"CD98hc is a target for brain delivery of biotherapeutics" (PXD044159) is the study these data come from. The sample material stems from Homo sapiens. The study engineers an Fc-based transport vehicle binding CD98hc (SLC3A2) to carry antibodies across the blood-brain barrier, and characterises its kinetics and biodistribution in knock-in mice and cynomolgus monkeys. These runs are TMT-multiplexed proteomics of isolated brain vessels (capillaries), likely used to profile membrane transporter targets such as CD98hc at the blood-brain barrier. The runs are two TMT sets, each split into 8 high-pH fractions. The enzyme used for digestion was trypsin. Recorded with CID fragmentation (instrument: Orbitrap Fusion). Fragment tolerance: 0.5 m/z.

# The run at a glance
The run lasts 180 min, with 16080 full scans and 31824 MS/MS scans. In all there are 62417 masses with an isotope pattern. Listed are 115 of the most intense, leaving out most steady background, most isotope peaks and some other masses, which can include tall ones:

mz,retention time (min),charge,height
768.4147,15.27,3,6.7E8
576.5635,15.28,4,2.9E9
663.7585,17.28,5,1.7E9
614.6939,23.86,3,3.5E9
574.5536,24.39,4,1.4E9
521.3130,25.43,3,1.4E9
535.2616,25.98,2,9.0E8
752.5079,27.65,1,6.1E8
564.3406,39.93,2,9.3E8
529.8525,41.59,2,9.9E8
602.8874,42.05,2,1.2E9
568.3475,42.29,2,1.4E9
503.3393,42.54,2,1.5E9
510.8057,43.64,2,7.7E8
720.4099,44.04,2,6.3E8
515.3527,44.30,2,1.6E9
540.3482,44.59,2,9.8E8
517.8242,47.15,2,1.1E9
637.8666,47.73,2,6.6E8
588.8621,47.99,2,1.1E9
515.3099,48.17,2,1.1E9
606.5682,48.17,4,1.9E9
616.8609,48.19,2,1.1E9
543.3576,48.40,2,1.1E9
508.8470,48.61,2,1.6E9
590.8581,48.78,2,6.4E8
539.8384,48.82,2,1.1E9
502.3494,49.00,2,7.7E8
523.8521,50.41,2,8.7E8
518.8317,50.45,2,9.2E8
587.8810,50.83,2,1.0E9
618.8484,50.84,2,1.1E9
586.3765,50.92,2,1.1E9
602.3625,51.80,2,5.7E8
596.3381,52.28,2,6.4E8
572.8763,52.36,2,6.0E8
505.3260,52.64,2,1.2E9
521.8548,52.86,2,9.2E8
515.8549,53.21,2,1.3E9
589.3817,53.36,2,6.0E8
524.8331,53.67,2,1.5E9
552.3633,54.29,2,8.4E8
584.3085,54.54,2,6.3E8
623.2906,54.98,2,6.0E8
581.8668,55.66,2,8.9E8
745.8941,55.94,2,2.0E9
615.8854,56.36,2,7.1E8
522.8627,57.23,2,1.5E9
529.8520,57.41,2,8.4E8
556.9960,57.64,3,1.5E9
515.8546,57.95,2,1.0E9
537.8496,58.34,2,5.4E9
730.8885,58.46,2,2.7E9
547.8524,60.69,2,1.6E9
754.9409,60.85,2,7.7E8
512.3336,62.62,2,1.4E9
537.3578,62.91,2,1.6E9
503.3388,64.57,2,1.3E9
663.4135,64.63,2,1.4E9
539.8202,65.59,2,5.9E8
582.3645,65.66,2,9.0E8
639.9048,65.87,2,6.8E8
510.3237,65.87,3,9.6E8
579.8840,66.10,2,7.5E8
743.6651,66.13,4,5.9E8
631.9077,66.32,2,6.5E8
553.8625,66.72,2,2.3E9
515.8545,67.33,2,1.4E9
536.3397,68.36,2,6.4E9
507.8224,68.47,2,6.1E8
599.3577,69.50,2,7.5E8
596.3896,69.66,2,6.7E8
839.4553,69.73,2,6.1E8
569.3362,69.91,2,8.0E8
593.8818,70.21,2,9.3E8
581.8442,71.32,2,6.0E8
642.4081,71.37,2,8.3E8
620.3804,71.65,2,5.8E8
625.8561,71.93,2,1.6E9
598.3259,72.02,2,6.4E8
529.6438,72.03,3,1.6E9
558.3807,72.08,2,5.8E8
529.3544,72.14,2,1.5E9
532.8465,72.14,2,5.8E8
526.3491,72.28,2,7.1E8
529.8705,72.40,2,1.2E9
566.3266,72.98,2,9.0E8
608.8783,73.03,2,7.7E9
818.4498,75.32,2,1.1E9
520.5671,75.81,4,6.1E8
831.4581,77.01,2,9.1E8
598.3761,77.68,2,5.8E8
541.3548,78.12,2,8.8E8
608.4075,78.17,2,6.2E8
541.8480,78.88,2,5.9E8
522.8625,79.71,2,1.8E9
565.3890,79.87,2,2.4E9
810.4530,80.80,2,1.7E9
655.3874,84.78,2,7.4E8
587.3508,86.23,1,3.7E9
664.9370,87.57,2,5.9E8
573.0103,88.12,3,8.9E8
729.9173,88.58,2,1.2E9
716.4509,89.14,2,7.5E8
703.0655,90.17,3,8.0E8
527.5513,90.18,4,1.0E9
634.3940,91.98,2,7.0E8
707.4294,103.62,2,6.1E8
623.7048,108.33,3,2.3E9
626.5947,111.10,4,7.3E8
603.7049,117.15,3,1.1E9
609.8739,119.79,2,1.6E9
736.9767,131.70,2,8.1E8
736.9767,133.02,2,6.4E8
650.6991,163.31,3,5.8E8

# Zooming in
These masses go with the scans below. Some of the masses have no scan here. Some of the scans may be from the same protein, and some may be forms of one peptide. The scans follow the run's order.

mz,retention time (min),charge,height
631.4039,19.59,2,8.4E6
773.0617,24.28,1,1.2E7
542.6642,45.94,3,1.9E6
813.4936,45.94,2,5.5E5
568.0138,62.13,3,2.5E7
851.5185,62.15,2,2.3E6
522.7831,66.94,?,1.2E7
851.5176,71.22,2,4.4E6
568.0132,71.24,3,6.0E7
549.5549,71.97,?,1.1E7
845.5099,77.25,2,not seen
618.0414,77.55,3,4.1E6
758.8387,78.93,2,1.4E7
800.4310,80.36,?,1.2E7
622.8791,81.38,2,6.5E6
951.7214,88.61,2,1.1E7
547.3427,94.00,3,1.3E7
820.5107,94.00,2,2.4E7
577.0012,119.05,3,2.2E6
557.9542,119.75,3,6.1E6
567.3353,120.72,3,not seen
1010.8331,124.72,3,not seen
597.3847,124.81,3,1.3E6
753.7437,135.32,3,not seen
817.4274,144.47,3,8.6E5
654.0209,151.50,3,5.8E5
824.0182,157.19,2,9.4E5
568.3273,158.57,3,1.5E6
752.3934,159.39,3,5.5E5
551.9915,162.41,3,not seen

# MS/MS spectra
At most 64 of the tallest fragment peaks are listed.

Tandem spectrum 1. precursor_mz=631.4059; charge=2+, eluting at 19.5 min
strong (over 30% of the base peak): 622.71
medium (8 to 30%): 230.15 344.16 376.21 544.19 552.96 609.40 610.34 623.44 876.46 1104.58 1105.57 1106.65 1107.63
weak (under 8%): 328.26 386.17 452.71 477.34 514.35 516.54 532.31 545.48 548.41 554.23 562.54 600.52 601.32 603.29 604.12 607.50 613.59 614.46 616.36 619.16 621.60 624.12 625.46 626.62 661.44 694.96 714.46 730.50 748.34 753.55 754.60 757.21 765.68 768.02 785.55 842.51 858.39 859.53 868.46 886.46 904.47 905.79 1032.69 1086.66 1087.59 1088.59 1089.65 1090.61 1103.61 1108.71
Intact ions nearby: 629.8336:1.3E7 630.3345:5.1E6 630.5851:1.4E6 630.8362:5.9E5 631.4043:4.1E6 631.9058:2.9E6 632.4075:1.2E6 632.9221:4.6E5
Top hit: (tmt)-RQSLATK(tmt)
Match probability: 0.99
From: Unconventional myosin-Ic (MYO1C, O00159)
Annotated peaks:
| m/z | ion |
|---|---|
| 622.71 | precursor-H2O++ |
| 876.46 | y6 |
| 376.21 | y1 |
| 748.34 | y5 |
| 859.53 | y6-NH3 |
| 386.17 | b1 |
| 601.32 | b3 |
| 886.46 | b6 |
| 548.41 | y3 |
| 661.44 | y4 |
| 477.34 | y2 |
| 785.55 | b5 |
| 714.46 | b4 |
| 730.50 | y5-H2O |
| 868.46 | b6-H2O |

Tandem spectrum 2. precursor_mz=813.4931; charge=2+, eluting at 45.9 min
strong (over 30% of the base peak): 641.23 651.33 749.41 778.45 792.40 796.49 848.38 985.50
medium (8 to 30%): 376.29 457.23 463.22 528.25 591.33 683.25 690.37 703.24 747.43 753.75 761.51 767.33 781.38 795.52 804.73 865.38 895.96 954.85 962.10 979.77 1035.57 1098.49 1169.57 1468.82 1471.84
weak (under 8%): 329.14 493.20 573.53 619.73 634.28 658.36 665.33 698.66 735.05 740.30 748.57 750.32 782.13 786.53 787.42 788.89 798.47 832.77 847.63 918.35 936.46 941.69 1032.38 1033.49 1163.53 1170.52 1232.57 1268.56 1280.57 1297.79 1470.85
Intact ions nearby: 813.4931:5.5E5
Top hit: (tmt)-VQALHSAVQSK(tmt)
Match probability: 0.99
From: Calpain-7 (CAPN7, Q9Y6W3)
Annotated peaks:
| m/z | ion |
|---|---|
| 641.23 | b4 |
| 778.45 | b5 |
| 848.38 | y6 |
| 985.50 | y7 |
| 804.73 | precursor-H2O++ |
| 591.33 | y3 |
| 761.51 | y5 |
| 457.23 | b2 |
| 528.25 | b3 |
| 463.22 | y2 |
| 1035.57 | b8 |
| 690.37 | y4 |
| 1098.49 | y8 |
| 1169.57 | y9 |
| 865.38 | b6 |
| 376.29 | y1 |
| 1163.53 | b9 |
| 493.20 | y7++ |
| 329.14 | b1 |
| 1297.79 | y10 |
| 936.46 | b7 |
| 1170.52 | y9 iso1 |
| 1232.57 | b10-H2O |
| 1280.57 | y10-NH3 |

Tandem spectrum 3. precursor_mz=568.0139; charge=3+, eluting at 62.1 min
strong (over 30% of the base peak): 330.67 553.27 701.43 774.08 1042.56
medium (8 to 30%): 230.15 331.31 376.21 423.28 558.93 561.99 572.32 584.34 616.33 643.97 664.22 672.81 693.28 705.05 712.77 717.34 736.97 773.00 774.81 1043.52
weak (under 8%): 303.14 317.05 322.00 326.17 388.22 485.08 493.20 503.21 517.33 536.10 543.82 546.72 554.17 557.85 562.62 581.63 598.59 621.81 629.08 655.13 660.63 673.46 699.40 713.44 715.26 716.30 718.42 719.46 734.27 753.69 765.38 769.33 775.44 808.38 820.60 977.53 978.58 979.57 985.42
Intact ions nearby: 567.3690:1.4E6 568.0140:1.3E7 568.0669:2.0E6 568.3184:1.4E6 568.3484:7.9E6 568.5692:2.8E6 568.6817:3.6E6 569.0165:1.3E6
Top hit: (tmt)-SVTVTPLDAGRK(tmt)
Match probability: 0.99
From: Tenascin-X (TNXB, P22105)
Annotated peaks:
| m/z | ion |
|---|---|
| 330.67 | y4++ |
| 1042.56 | b8 |
| 561.99 | precursor-H2O+++ |
| 376.21 | y1 |
| 572.32 | y3-NH3 |
| 643.97 | y10++ |
| 717.34 | b5 |
| 664.22 | b11++ |
| 616.33 | b4 |
| 1043.52 | b8 iso1 |
| 693.28 | y11++ |
| 584.34 | y9-H2O++ |
| 699.40 | b5-H2O |
| 718.42 | b5 iso1 |
| 317.05 | b1 |
| 493.20 | y7++ |
| 517.33 | b3 |
| 543.82 | y8++ |
| 775.44 | y5 |
| 985.42 | y7 |

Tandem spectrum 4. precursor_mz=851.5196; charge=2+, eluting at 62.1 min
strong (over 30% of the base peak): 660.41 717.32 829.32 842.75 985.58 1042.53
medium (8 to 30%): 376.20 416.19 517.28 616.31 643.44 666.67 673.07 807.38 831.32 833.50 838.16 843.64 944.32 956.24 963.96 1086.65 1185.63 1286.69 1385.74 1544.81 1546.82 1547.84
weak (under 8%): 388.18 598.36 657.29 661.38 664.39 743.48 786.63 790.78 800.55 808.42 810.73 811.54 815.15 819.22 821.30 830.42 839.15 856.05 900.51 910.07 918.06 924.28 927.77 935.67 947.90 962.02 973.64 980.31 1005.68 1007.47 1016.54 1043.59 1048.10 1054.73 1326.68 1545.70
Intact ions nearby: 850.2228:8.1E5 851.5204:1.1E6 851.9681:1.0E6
Same neutral mass as scan 3, at another charge and at about the same time. The peaks in common include scan 3's b3, b4, b5, b8, y1 and y7.
Top hit: (tmt)-SVTVTPLDAGRK(tmt)
Match probability: 0.99
From: Tenascin-X (TNXB, P22105)
Annotated peaks:
| m/z | ion |
|---|---|
| 660.41 | y4 |
| 1042.53 | b8 |
| 842.75 | precursor-H2O++ |
| 717.32 | b5 |
| 985.58 | y7 |
| 1086.65 | y8 |
| 616.31 | b4 |
| 1286.69 | y10 |
| 1185.63 | y9 |
| 643.44 | y4-NH3 |
| 376.20 | y1 |
| 1385.74 | y11 |
| 416.19 | b2 |
| 517.28 | b3 |
| 598.36 | b4-H2O |
| 1043.59 | b8 iso1 |
| 388.18 | a2 |
| 1326.68 | b11 |
| 661.38 | y4 iso1 |

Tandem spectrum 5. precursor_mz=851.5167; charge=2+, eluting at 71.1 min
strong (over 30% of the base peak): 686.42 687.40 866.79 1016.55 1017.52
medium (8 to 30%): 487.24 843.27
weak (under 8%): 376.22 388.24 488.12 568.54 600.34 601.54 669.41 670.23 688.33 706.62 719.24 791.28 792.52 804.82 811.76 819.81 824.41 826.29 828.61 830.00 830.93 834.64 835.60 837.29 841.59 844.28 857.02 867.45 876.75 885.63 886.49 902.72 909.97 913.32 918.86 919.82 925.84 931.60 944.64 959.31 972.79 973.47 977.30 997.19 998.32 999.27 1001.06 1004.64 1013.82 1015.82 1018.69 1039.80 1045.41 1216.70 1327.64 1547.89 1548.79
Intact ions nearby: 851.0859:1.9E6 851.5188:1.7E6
Top hit: (tmt)-SAVITSLDPGRK(tmt)
Match probability: 0.90
From: Tenascin-X (TNXB, P22105)
Annotated peaks:
| m/z | ion |
|---|---|
| 686.42 | y4 |
| 1016.55 | b8 |
| 843.27 | precursor-NH3++ |
| 487.24 | b3 |
| 669.41 | y4-NH3 |
| 376.22 | y1 |
| 600.34 | b4 |
| 488.12 | b3 iso1 |
| 388.24 | b2 |

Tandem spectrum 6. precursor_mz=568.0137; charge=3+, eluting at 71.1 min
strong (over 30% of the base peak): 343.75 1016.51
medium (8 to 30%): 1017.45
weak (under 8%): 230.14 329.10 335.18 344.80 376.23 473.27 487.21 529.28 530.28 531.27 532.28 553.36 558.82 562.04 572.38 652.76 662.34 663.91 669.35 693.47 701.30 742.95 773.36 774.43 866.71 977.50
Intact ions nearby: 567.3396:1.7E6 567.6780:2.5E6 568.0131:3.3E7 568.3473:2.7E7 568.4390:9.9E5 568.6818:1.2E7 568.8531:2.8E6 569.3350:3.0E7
Top hit: (tmt)-SAVITSLDPGRK(tmt)
Match probability: 0.99
From: Tenascin-X (TNXB, P22105)
Annotated peaks:
| m/z | ion |
|---|---|
| 343.75 | y4++ |
| 1016.51 | b8 |
| 1017.45 | b8 iso1 |
| 562.04 | precursor-H2O+++ |
| 376.23 | y1 |

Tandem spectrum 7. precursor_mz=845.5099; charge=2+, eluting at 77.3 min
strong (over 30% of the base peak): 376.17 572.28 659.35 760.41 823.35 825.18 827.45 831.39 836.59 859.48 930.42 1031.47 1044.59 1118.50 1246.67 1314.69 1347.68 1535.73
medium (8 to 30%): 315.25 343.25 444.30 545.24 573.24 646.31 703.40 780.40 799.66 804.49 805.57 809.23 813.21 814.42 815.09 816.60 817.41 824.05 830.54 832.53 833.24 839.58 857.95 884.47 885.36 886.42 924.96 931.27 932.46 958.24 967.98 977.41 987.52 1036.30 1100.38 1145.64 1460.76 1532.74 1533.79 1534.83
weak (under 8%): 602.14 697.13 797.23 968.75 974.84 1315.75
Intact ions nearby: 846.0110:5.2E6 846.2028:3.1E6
Top hit: (tmt)-LTTTGQVTSPVK(tmt)
Match probability: 0.99
From: DNA ligase 3 (LIG3, P49916)
Annotated peaks:
| m/z | ion |
|---|---|
| 572.28 | y3 |
| 1347.68 | y11 |
| 760.41 | y5 |
| 831.39 | b6 |
| 1118.50 | b9 |
| 930.42 | b7 |
| 1031.47 | b8 |
| 376.17 | y1 |
| 1044.59 | y8 |
| 836.59 | precursor-H2O++ |
| 659.35 | y4 |
| 1314.69 | b11 |
| 859.48 | y6 |
| 1246.67 | y10 |
| 1145.64 | y9 |
| 646.31 | b4 |
| 987.52 | y7 |
| 343.25 | b1 |
| 444.30 | b2 |
| 545.24 | b3 |
| 931.27 | b7 iso1 |
| 814.42 | b6-NH3 |
| 315.25 | a1 |
| 703.40 | b5 |
| 832.53 | b6 iso1 |
| 573.24 | y3 iso1 |
| 1315.75 | b11 iso1 |

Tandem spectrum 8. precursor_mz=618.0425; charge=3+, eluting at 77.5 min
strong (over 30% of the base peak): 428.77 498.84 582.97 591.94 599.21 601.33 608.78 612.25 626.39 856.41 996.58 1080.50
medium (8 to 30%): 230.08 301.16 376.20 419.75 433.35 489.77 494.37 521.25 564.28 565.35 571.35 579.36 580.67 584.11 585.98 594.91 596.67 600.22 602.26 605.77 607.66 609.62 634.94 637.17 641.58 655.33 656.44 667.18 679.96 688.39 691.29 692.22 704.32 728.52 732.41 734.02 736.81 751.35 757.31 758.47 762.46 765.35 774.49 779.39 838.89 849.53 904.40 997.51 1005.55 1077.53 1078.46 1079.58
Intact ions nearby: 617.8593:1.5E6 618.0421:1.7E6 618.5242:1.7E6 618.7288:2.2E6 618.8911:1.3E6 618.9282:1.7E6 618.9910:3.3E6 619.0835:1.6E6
Top hit: SK(tmt)PIPIMPASPQK(tmt)
Match probability: 0.99
From: Dynamin-1-like protein (DNM1L, O00429)
Annotated peaks:
| m/z | ion |
|---|---|
| 428.77 | y6++ |
| 498.84 | b7++ |
| 626.39 | b10++ |
| 601.33 | y3 |
| 856.41 | y6 |
| 612.25 | precursor-H2O+++ |
| 996.58 | b7 |
| 599.21 | y9++ |
| 582.97 | b9++ |
| 494.37 | y7++ |
| 655.33 | b4 |
| 376.20 | y1 |
| 704.32 | y11++ |
| 997.51 | b7 iso1 |
| 602.26 | y3 iso1 |
| 301.16 | y3++ |
| 433.35 | b6++ |
| 688.39 | y4 |

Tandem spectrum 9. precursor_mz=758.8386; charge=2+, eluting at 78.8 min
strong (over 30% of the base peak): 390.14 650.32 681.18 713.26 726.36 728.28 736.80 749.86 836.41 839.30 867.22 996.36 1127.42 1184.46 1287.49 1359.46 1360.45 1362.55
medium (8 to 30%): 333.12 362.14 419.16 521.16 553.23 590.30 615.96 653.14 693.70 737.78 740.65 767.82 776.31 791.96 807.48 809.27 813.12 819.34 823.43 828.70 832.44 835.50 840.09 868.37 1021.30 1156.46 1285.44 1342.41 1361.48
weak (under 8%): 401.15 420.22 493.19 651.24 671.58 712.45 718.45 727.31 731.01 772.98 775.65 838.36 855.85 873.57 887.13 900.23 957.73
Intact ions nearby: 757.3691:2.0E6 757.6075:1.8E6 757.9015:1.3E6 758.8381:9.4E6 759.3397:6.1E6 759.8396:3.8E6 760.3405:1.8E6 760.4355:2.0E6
Top hit: (tmt)-C(cam)MC(cam)WPGYTGR
Match probability: 0.99
From: Tenascin-X (TNXB, P22105)
Annotated peaks:
| m/z | ion |
|---|---|
| 867.22 | b4 |
| 650.32 | y6 |
| 749.86 | precursor-H2O++ |
| 681.18 | b3 |
| 1127.42 | y9 |
| 996.36 | y8 |
| 390.14 | b1 |
| 836.41 | y7 |
| 1184.46 | b7 |
| 839.30 | a4 |
| 1342.41 | b9 |
| 1021.30 | b6 |
| 653.14 | a3 |
| 1285.44 | b8 |
| 521.16 | b2 |
| 362.14 | a1 |
| 868.37 | b4 iso1 |
| 553.23 | y5 |
| 1156.46 | a7 |
| 333.12 | y3 |
| 419.16 | y7++ |
| 819.34 | y7-NH3 |
| 651.24 | y6 iso1 |
| 493.19 | a2 |

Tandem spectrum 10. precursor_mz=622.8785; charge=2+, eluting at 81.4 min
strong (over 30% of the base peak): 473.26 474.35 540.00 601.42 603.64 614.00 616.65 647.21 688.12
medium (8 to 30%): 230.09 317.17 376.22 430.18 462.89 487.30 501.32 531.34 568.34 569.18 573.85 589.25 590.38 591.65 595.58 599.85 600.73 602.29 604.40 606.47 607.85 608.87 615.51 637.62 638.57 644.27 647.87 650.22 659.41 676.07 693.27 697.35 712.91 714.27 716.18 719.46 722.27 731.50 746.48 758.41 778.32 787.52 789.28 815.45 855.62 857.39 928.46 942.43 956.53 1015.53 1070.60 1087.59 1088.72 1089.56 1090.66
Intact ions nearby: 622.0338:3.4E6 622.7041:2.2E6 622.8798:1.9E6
Top hit: (tmt)-SLTLNVVNR
Match probability: 0.99
From: Transformation/transcription domain-associated protein (TRRAP, Q9Y4A5)
Annotated peaks:
| m/z | ion |
|---|---|
| 614.00 | precursor-H2O++ |
| 601.42 | y5 |
| 857.39 | b6 |
| 602.29 | y5 iso1 |
| 956.53 | b7 |
| 758.41 | b5 |
| 697.35 | y6-NH3 |
| 928.46 | y8 |
| 531.34 | b3 |
| 815.45 | y7 |
| 1070.60 | b8 |
| 430.18 | b2 |
| 317.17 | b1 |
| 644.27 | b4 |
| 487.30 | y4 |
| 714.27 | y6 |

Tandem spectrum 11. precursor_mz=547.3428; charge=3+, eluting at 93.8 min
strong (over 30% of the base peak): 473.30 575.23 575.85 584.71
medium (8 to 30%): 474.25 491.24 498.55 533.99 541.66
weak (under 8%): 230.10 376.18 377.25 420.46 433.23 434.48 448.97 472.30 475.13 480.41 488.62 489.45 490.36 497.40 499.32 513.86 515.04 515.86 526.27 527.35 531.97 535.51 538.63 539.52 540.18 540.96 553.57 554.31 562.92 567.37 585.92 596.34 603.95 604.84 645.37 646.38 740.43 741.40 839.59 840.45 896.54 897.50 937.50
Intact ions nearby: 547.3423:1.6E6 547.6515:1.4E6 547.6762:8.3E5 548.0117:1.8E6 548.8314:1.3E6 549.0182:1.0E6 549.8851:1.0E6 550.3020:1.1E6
Top hit: (tmt)-VGPVSAVGVTAPK(tmt)
Match probability: 0.90
From: Tenascin-X (TNXB, P22105)
Annotated peaks:
| m/z | ion |
|---|---|
| 584.71 | b11++ |
| 473.30 | y2 |
| 575.23 | b11-H2O++ |
| 474.25 | y2 iso1 |
| 541.66 | precursor-H2O+++ |
| 498.55 | b9++ |
| 376.18 | y1 |
| 645.37 | y4 |
| 448.97 | b8++ |
| 554.31 | a4 |
| 896.54 | b8 |

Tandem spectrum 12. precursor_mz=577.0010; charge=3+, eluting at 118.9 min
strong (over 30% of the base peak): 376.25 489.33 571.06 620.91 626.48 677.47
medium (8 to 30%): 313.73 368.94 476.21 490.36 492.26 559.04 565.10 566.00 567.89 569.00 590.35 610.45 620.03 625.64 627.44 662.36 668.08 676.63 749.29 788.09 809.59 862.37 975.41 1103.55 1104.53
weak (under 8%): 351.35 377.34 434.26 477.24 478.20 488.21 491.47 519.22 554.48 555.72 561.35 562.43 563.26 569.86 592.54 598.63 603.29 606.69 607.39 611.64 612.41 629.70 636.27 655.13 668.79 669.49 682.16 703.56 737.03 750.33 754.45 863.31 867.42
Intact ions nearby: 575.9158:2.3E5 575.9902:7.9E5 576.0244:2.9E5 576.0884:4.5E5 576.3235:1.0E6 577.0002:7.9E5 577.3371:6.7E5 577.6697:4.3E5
Top hit: (tmt)-MDC(cam)LLLQHLK(tmt)
Match probability: 0.99
From: Actin-related protein 8 (ACTR8, Q9H981)
Annotated peaks:
| m/z | ion |
|---|---|
| 571.06 | precursor-H2O+++ |
| 626.48 | y3 |
| 376.25 | y1 |
| 677.47 | b9++ |
| 489.33 | y2 |
| 620.91 | b8++ |
| 862.37 | b5 |
| 313.73 | y3++ |
| 749.29 | b4 |
| 975.41 | b6 |
| 1103.55 | b7 |
| 490.36 | y2 iso1 |
| 1104.53 | b7 iso1 |
| 476.21 | b2 |
| 377.34 | y1 iso1 |
| 863.31 | b5 iso1 |
| 750.33 | b4 iso1 |
| 754.45 | y4 |
| 636.27 | b3 |
| 434.26 | y5++ |
| 488.21 | b6++ |

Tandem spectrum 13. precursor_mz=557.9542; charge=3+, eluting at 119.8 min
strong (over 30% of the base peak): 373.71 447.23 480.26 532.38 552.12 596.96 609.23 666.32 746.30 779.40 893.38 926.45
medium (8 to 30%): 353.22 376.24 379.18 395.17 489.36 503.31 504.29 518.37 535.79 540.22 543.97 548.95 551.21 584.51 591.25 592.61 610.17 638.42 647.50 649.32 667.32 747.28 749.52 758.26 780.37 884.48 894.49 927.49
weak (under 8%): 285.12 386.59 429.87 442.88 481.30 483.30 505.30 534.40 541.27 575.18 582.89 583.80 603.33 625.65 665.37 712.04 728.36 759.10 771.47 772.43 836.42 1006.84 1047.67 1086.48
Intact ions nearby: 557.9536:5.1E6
Top hit: (tmt)-IC(cam)YIFHETFGR
Match probability: 0.99
From: Dynamin-1-like protein (DNM1L, O00429)
Annotated peaks:
| m/z | ion |
|---|---|
| 609.23 | y5 |
| 552.12 | precursor-H2O+++ |
| 926.45 | b5 |
| 779.40 | b4 |
| 373.71 | y6++ |
| 480.26 | y4 |
| 746.30 | y6 |
| 596.96 | b7++ |
| 532.38 | b6++ |
| 666.32 | b3 |
| 893.38 | y7 |
| 447.23 | y7++ |
| 503.31 | b2 |
| 780.37 | b4 iso1 |
| 610.17 | y5 iso1 |
| 747.28 | y6 iso1 |
| 647.50 | b8++ |
| 927.49 | b5 iso1 |
| 749.52 | b10++ |
| 379.18 | y3 |
| 591.25 | y5-H2O |
| 667.32 | b3 iso1 |
| 504.29 | b2 iso1 |
| 894.49 | y7 iso1 |
| 638.42 | b8-H2O++ or a3 |
| 481.30 | y4 iso1 |
| 665.37 | y10++ |
| 728.36 | y6-H2O |

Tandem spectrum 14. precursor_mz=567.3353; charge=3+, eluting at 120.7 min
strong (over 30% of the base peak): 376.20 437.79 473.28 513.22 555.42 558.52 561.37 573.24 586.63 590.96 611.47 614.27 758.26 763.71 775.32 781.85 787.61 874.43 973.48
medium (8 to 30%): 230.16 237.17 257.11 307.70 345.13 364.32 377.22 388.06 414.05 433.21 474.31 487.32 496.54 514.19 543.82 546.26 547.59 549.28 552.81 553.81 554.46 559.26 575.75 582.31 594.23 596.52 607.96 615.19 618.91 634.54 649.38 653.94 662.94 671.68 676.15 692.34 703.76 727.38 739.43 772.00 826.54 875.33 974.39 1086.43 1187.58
Top hit: (tmt)-WMEVVVITHK(tmt)
Match probability: 0.99
From: Transformation/transcription domain-associated protein (TRRAP, Q9Y4A5)
Annotated peaks:
| m/z | ion |
|---|---|
| 561.37 | precursor-H2O+++ |
| 614.27 | y3 |
| 513.22 | y2 |
| 376.20 | y1 |
| 973.48 | b6 |
| 874.43 | b5 |
| 775.32 | b4 |
| 437.79 | b5++ |
| 487.32 | b6++ |
| 307.70 | y3++ |
| 364.32 | y4++ |
| 875.33 | b5 iso1 |
| 653.94 | b9-H2O++ |
| 257.11 | y2++ |
| 594.23 | b8++ |
| 662.94 | b9++ |
| 727.38 | y4 |
| 615.19 | y3 iso1 |
| 676.15 | b3 |
| 974.39 | b6 iso1 |
| 514.19 | y2 iso1 |
| 543.82 | b7++ |
| 377.22 | y1 iso1 |
| 826.54 | y5 |
| 1187.58 | b8 |
| 414.05 | y5++ |
| 1086.43 | b7 |

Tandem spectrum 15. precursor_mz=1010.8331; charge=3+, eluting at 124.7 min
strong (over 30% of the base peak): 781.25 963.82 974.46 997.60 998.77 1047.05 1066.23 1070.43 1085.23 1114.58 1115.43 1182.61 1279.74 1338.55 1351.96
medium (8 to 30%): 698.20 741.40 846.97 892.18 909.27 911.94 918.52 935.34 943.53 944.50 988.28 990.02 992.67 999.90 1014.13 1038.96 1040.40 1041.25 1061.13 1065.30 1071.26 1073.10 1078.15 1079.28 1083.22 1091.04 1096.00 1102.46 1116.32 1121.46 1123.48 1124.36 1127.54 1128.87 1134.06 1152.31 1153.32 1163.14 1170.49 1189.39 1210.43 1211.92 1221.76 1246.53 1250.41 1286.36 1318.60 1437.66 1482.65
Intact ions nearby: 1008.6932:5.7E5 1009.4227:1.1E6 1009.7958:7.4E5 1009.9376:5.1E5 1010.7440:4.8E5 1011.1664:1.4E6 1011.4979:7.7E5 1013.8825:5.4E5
Top hit: (tmt)-VMPFSTAC(cam)NTPLSNFESHQNYK(tmt)
Match probability: 0.99
From: Isoleucine--tRNA ligase, cytoplasmic (IARS1, P41252)
Annotated peaks:
| m/z | ion |
|---|---|
| 1070.43 | y16++ |
| 1338.55 | b10 |
| 781.25 | y4 |
| 1351.96 | y21++ |
| 1286.36 | y20++ |
| 846.97 | y12++ |
| 1246.53 | b20++ |
| 1123.48 | b8 |
| 1482.65 | y10 |
| 918.52 | y5 |

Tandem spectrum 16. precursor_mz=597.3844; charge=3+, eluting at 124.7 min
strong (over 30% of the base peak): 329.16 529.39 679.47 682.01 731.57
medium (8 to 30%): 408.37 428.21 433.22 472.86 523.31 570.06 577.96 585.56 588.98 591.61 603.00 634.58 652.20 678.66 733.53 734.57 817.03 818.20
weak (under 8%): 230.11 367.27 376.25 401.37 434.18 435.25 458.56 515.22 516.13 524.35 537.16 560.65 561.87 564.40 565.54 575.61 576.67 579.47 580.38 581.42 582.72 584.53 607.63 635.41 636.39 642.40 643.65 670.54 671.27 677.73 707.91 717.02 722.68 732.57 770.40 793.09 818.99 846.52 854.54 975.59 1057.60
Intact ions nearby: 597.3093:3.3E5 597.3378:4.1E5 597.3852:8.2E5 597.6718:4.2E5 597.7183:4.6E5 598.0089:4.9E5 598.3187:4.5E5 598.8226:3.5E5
Top hit: (tmt)-K(tmt)LDELPIFK(tmt)
Match probability: 0.99
From: Histone-lysine N-methyltransferase SETD2 (SETD2, Q9BYW2)
Annotated peaks:
| m/z | ion |
|---|---|
| 529.39 | b5++ |
| 408.37 | b3++ |
| 472.86 | b4++ |
| 733.53 | y4 |
| 591.61 | precursor-H2O+++ |
| 523.31 | y2 |
| 634.58 | b7++ |
| 734.57 | y4 iso1 |
| 577.96 | b6++ |
| 376.25 | y1 |
| 707.91 | b8++ |
| 975.59 | y6 |
| 636.39 | y3 |
| 367.27 | y4++ |
| 1057.60 | b5 |
| 846.52 | y5 |
| 524.35 | y2 iso1 |

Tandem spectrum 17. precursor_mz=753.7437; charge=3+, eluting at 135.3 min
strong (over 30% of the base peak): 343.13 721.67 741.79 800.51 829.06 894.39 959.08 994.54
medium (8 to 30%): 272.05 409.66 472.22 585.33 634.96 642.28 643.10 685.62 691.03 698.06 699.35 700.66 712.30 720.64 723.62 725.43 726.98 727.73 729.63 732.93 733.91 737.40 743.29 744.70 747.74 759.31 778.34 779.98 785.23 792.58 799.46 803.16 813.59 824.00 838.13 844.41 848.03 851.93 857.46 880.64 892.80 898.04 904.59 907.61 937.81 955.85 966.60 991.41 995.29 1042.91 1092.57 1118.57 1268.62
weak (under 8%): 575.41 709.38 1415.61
Top hit: (tmt)-GPNLTSPASITFTTGLEAPR
Match probability: 0.99
From: Tenascin-X (TNXB, P22105)
Annotated peaks:
| m/z | ion |
|---|---|
| 959.08 | b17++ |
| 894.39 | b16++ |
| 800.51 | b14-H2O++ |
| 829.06 | b15-H2O++ |
| 994.54 | b18++ |
| 343.13 | y3 |
| 642.28 | y6 |
| 799.46 | b6 |
| 844.41 | y8 |
| 634.96 | b11++ |
| 699.35 | b12-H2O++ |
| 991.41 | y9 |
| 472.22 | y4 |
| 747.74 | precursor-H2O+++ |
| 585.33 | y5 |
| 743.29 | y7 |
| 1268.62 | b11 |
| 272.05 | y2 |
| 1092.57 | y10 |
| 712.30 | b5 |
| 838.13 | b15++ |
| 643.10 | y6 iso1 |
| 1415.61 | b12 |
| 575.41 | b10-H2O++ |

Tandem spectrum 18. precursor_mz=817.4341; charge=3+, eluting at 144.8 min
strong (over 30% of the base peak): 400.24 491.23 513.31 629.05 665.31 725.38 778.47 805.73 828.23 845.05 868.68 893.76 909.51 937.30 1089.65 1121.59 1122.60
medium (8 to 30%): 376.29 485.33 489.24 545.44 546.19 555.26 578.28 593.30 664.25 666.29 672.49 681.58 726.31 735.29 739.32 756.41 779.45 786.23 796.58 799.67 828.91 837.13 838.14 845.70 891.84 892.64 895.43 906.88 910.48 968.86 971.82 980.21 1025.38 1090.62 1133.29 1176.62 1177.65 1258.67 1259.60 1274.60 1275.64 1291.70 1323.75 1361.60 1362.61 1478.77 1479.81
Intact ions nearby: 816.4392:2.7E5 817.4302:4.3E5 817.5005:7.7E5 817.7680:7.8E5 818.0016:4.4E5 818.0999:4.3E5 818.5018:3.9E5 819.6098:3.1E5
Top hit: (tmt)-APYFSGSSTFSPTILSSDK(tmt)
Match probability: 0.99
From: Kinesin-like protein KIF21A (KIF21A, Q7Z4S6)
Annotated peaks:
| m/z | ion |
|---|---|
| 893.76 | b15++ |
| 665.31 | y4 |
| 629.05 | b10-H2O++ |
| 1089.65 | y8 |
| 778.47 | y5 |
| 937.30 | b16++ |
| 491.23 | y2 |
| 376.29 | y1 |
| 578.28 | y3 |
| 1361.60 | b11 |
| 681.58 | b11++ |
| 1090.62 | y8 iso1 |
| 545.44 | y8++ |
| 1176.62 | y9 |
| 837.13 | b14++ |
| 828.91 | y14++ |
| 1274.60 | b10 |
| 1362.61 | b11 iso1 |
| 1275.64 | b10 iso1 |
| 666.29 | y4 iso1 |
| 672.49 | b11-H2O++ |
| 756.41 | y12++ |
| 779.45 | y5 iso1 |
| 555.26 | b9-H2O++ |
| 1323.75 | y10 |

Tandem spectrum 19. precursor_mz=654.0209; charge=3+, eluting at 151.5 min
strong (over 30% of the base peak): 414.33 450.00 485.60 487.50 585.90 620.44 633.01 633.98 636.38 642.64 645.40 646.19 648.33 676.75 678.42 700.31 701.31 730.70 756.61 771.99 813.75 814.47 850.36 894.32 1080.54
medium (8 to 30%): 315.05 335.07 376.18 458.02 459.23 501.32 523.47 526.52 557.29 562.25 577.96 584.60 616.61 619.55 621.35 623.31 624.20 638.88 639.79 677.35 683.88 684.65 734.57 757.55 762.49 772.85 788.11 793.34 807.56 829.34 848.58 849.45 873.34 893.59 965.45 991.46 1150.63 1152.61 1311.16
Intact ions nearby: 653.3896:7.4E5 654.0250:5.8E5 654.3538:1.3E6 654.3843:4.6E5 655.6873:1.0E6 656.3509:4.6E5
Top hit: (tmt)-VNTLVAAANSLDNLC(cam)R
Match probability: 0.90
From: Transformation/transcription domain-associated protein (TRRAP, Q9Y4A5)
Annotated peaks:
| m/z | ion |
|---|---|
| 648.33 | precursor-H2O+++ |
| 813.75 | b14++ |
| 642.64 | b11++ |
| 700.31 | b12++ |
| 585.90 | b10++ |
| 485.60 | b8++ |
| 756.61 | b5 |
| 677.35 | y5 |
| 335.07 | y2 |
| 893.59 | b15++ |
| 807.56 | y15-H2O++ |
| 757.55 | b5 iso1 |
| 562.25 | y4 |
| 991.46 | y8 |

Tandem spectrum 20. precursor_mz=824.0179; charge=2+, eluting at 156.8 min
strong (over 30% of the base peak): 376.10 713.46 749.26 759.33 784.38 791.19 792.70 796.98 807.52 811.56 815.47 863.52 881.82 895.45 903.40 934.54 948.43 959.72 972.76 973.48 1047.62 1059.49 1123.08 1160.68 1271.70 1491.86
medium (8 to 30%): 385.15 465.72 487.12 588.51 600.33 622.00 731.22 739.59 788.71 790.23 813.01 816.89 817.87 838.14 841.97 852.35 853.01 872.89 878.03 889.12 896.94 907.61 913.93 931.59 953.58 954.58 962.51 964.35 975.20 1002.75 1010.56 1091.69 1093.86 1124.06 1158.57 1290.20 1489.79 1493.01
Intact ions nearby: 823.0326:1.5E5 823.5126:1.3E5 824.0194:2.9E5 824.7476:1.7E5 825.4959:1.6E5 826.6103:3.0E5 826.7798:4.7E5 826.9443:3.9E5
Top hit: (tmt)-QELLAFQVLK(tmt)
Match probability: 0.99
From: Phosphatidylinositol 4-kinase beta (PI4KB, Q9UBF8)
Annotated peaks:
| m/z | ion |
|---|---|
| 376.10 | y1 |
| 713.46 | b4 |
| 934.54 | y6 |
| 1047.62 | y7 |
| 1160.68 | y8 |
| 784.38 | b5 |
| 863.52 | y5 |
| 1059.49 | b7 |
| 1271.70 | b9 |
| 487.12 | b2 |
| 931.59 | b6 |
| 600.33 | b3 |
| 588.51 | y3 |
| 1158.57 | b8 |

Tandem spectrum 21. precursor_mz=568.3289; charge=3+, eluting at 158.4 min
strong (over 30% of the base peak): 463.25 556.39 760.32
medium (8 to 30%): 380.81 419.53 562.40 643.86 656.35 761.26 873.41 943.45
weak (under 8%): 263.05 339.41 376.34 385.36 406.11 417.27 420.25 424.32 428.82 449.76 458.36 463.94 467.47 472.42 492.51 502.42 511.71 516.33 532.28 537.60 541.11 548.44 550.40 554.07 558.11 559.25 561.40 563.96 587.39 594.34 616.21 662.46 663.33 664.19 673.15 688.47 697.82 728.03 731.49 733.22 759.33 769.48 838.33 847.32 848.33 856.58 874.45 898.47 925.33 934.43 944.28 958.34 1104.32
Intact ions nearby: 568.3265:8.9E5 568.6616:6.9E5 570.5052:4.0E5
Top hit: (tmt)-LLAELSSPFVNQR
Match probability: 0.99
From: TLC domain-containing protein 4 (TLCD4, Q96MV1)
Annotated peaks:
| m/z | ion |
|---|---|
| 463.25 | b7-H2O++ |
| 760.32 | y6 |
| 380.81 | y6++ |
| 562.40 | precursor-H2O+++ |
| 643.86 | b10++ |
| 761.26 | y6 iso1 |
| 943.45 | b7 |
| 656.35 | b4 |
| 428.82 | b6++ |
| 769.48 | b5 |
| 417.27 | y3 |
| 424.32 | y7++ |
| 934.43 | y8 |
| 944.28 | b7 iso1 |
| 856.58 | b6 |
| 663.33 | y5 |
| 594.34 | b9++ |
| 847.32 | y7 |
| 472.42 | b7++ |
| 516.33 | y4 |

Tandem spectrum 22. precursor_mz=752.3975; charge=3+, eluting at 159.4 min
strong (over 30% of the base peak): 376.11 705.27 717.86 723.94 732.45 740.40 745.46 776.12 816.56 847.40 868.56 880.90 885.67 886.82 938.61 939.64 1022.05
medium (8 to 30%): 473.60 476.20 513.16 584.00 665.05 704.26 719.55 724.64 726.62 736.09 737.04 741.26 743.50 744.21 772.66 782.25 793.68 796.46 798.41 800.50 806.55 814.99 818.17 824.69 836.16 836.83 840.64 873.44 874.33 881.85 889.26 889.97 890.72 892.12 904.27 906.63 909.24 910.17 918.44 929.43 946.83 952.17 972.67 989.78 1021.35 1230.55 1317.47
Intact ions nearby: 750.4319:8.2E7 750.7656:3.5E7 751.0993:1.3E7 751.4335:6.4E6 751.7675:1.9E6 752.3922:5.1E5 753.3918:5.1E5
Top hit: (tmt)-NPAAQQVSPEWIWAC(cam)IR
Match probability: 0.50
From: DNA ligase 3 (LIG3, P49916), if the peptide is right
Annotated peaks:
| m/z | ion |
|---|---|
| 776.12 | b12++ |
| 705.27 | y5 |
| 938.61 | b7 |
| 1230.55 | y9 |
| 513.16 | b8++ |
| 1317.47 | y10 |
| 836.83 | y13++ |
| 719.55 | b11++ |

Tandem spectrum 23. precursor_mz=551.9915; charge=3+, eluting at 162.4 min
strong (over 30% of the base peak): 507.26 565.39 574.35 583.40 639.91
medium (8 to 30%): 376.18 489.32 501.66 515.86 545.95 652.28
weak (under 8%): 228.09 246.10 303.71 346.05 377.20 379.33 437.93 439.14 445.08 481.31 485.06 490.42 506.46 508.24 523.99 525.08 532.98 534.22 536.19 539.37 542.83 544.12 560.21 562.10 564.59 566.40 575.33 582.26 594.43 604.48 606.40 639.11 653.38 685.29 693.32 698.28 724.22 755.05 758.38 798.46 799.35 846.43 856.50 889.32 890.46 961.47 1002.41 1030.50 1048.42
Top hit: (tmt)-VLNELYSVMK(tmt)
Match probability: 0.99
From: SLIT-ROBO Rho GTPase-activating protein 2 (SRGAP2, O75044) (or a close relative)
Annotated peaks:
| m/z | ion |
|---|---|
| 565.39 | b8-H2O++ |
| 639.91 | b9++ |
| 574.35 | b8++ |
| 507.26 | y2 |
| 376.18 | y1 |
| 545.95 | precursor-H2O+++ |
| 489.32 | y2-H2O |
| 515.86 | b7-H2O++ |
| 798.46 | b5 |
| 1030.50 | b7-H2O |
| 508.24 | y2 iso1 |
| 693.32 | y4 |
| 606.40 | y3 |
| 961.47 | b6 |
| 685.29 | b4 |
| 377.20 | y1 iso1 |
| 481.31 | b6++ |
| 799.35 | b5 iso1 |
| 490.42 | y2-H2O iso1 |

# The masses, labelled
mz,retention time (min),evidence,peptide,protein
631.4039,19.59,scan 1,(tmt)-RQSLATK(tmt),MYO1C
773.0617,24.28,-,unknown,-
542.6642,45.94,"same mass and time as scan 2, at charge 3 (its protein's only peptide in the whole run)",(tmt)-VQALHSAVQSK(tmt),CAPN7 (rests on one peptide)
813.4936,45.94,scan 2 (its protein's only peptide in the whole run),(tmt)-VQALHSAVQSK(tmt),CAPN7 (rests on one peptide)
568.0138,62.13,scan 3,(tmt)-SVTVTPLDAGRK(tmt),TNXB
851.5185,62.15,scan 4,(tmt)-SVTVTPLDAGRK(tmt),TNXB
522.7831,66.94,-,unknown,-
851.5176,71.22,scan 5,(tmt)-SAVITSLDPGRK(tmt),TNXB
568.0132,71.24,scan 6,(tmt)-SAVITSLDPGRK(tmt),TNXB
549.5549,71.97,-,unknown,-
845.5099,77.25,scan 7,(tmt)-LTTTGQVTSPVK(tmt),LIG3
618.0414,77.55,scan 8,SK(tmt)PIPIMPASPQK(tmt),DNM1L
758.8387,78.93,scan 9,(tmt)-C(cam)MC(cam)WPGYTGR,TNXB
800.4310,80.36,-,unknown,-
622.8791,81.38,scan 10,(tmt)-SLTLNVVNR,TRRAP
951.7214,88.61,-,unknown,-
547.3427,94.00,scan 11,(tmt)-VGPVSAVGVTAPK(tmt),TNXB
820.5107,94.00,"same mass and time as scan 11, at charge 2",(tmt)-VGPVSAVGVTAPK(tmt),TNXB
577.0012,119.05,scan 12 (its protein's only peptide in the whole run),(tmt)-MDC(cam)LLLQHLK(tmt),ACTR8 (rests on one peptide)
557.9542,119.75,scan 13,(tmt)-IC(cam)YIFHETFGR,DNM1L
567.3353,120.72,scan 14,(tmt)-WMEVVVITHK(tmt),TRRAP
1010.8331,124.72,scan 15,(tmt)-VMPFSTAC(cam)NTPLSNFESHQNYK(tmt),IARS1
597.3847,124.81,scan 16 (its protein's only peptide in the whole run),(tmt)-K(tmt)LDELPIFK(tmt),SETD2 (rests on one peptide)
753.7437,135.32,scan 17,(tmt)-GPNLTSPASITFTTGLEAPR,TNXB
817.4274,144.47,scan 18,(tmt)-APYFSGSSTFSPTILSSDK(tmt),KIF21A
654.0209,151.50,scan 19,(tmt)-VNTLVAAANSLDNLC(cam)R,TRRAP
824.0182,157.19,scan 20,(tmt)-QELLAFQVLK(tmt),PI4KB
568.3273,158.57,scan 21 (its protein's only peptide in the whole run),(tmt)-LLAELSSPFVNQR,TLCD4 (rests on one peptide)
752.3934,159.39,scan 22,(tmt)-NPAAQQVSPEWIWAC(cam)IR (uncertain),"LIG3, if the peptide is right"
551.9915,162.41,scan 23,(tmt)-VLNELYSVMK(tmt),SRGAP2 (or a close relative)

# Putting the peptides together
- Scans 3, 4, 5, 6, 9, 11 and 17: 5 peptides of Tenascin-X (TNXB, P22105). These scans cover residues 481-490, 1114-1125, 1725-1736, 3029-3041 and 3918-3937 of its 4244 residues.
- Scans 8 and 13: 2 peptides of Dynamin-1-like protein (DNM1L, O00429). These scans cover residues 366-376 and 607-619 of its 736 residues.
- Scans 10, 14 and 19: 3 peptides of Transformation/transcription domain-associated protein (TRRAP, Q9Y4A5). These scans cover residues 1439-1447, 1474-1483 and 3835-3850 of its 3859 residues.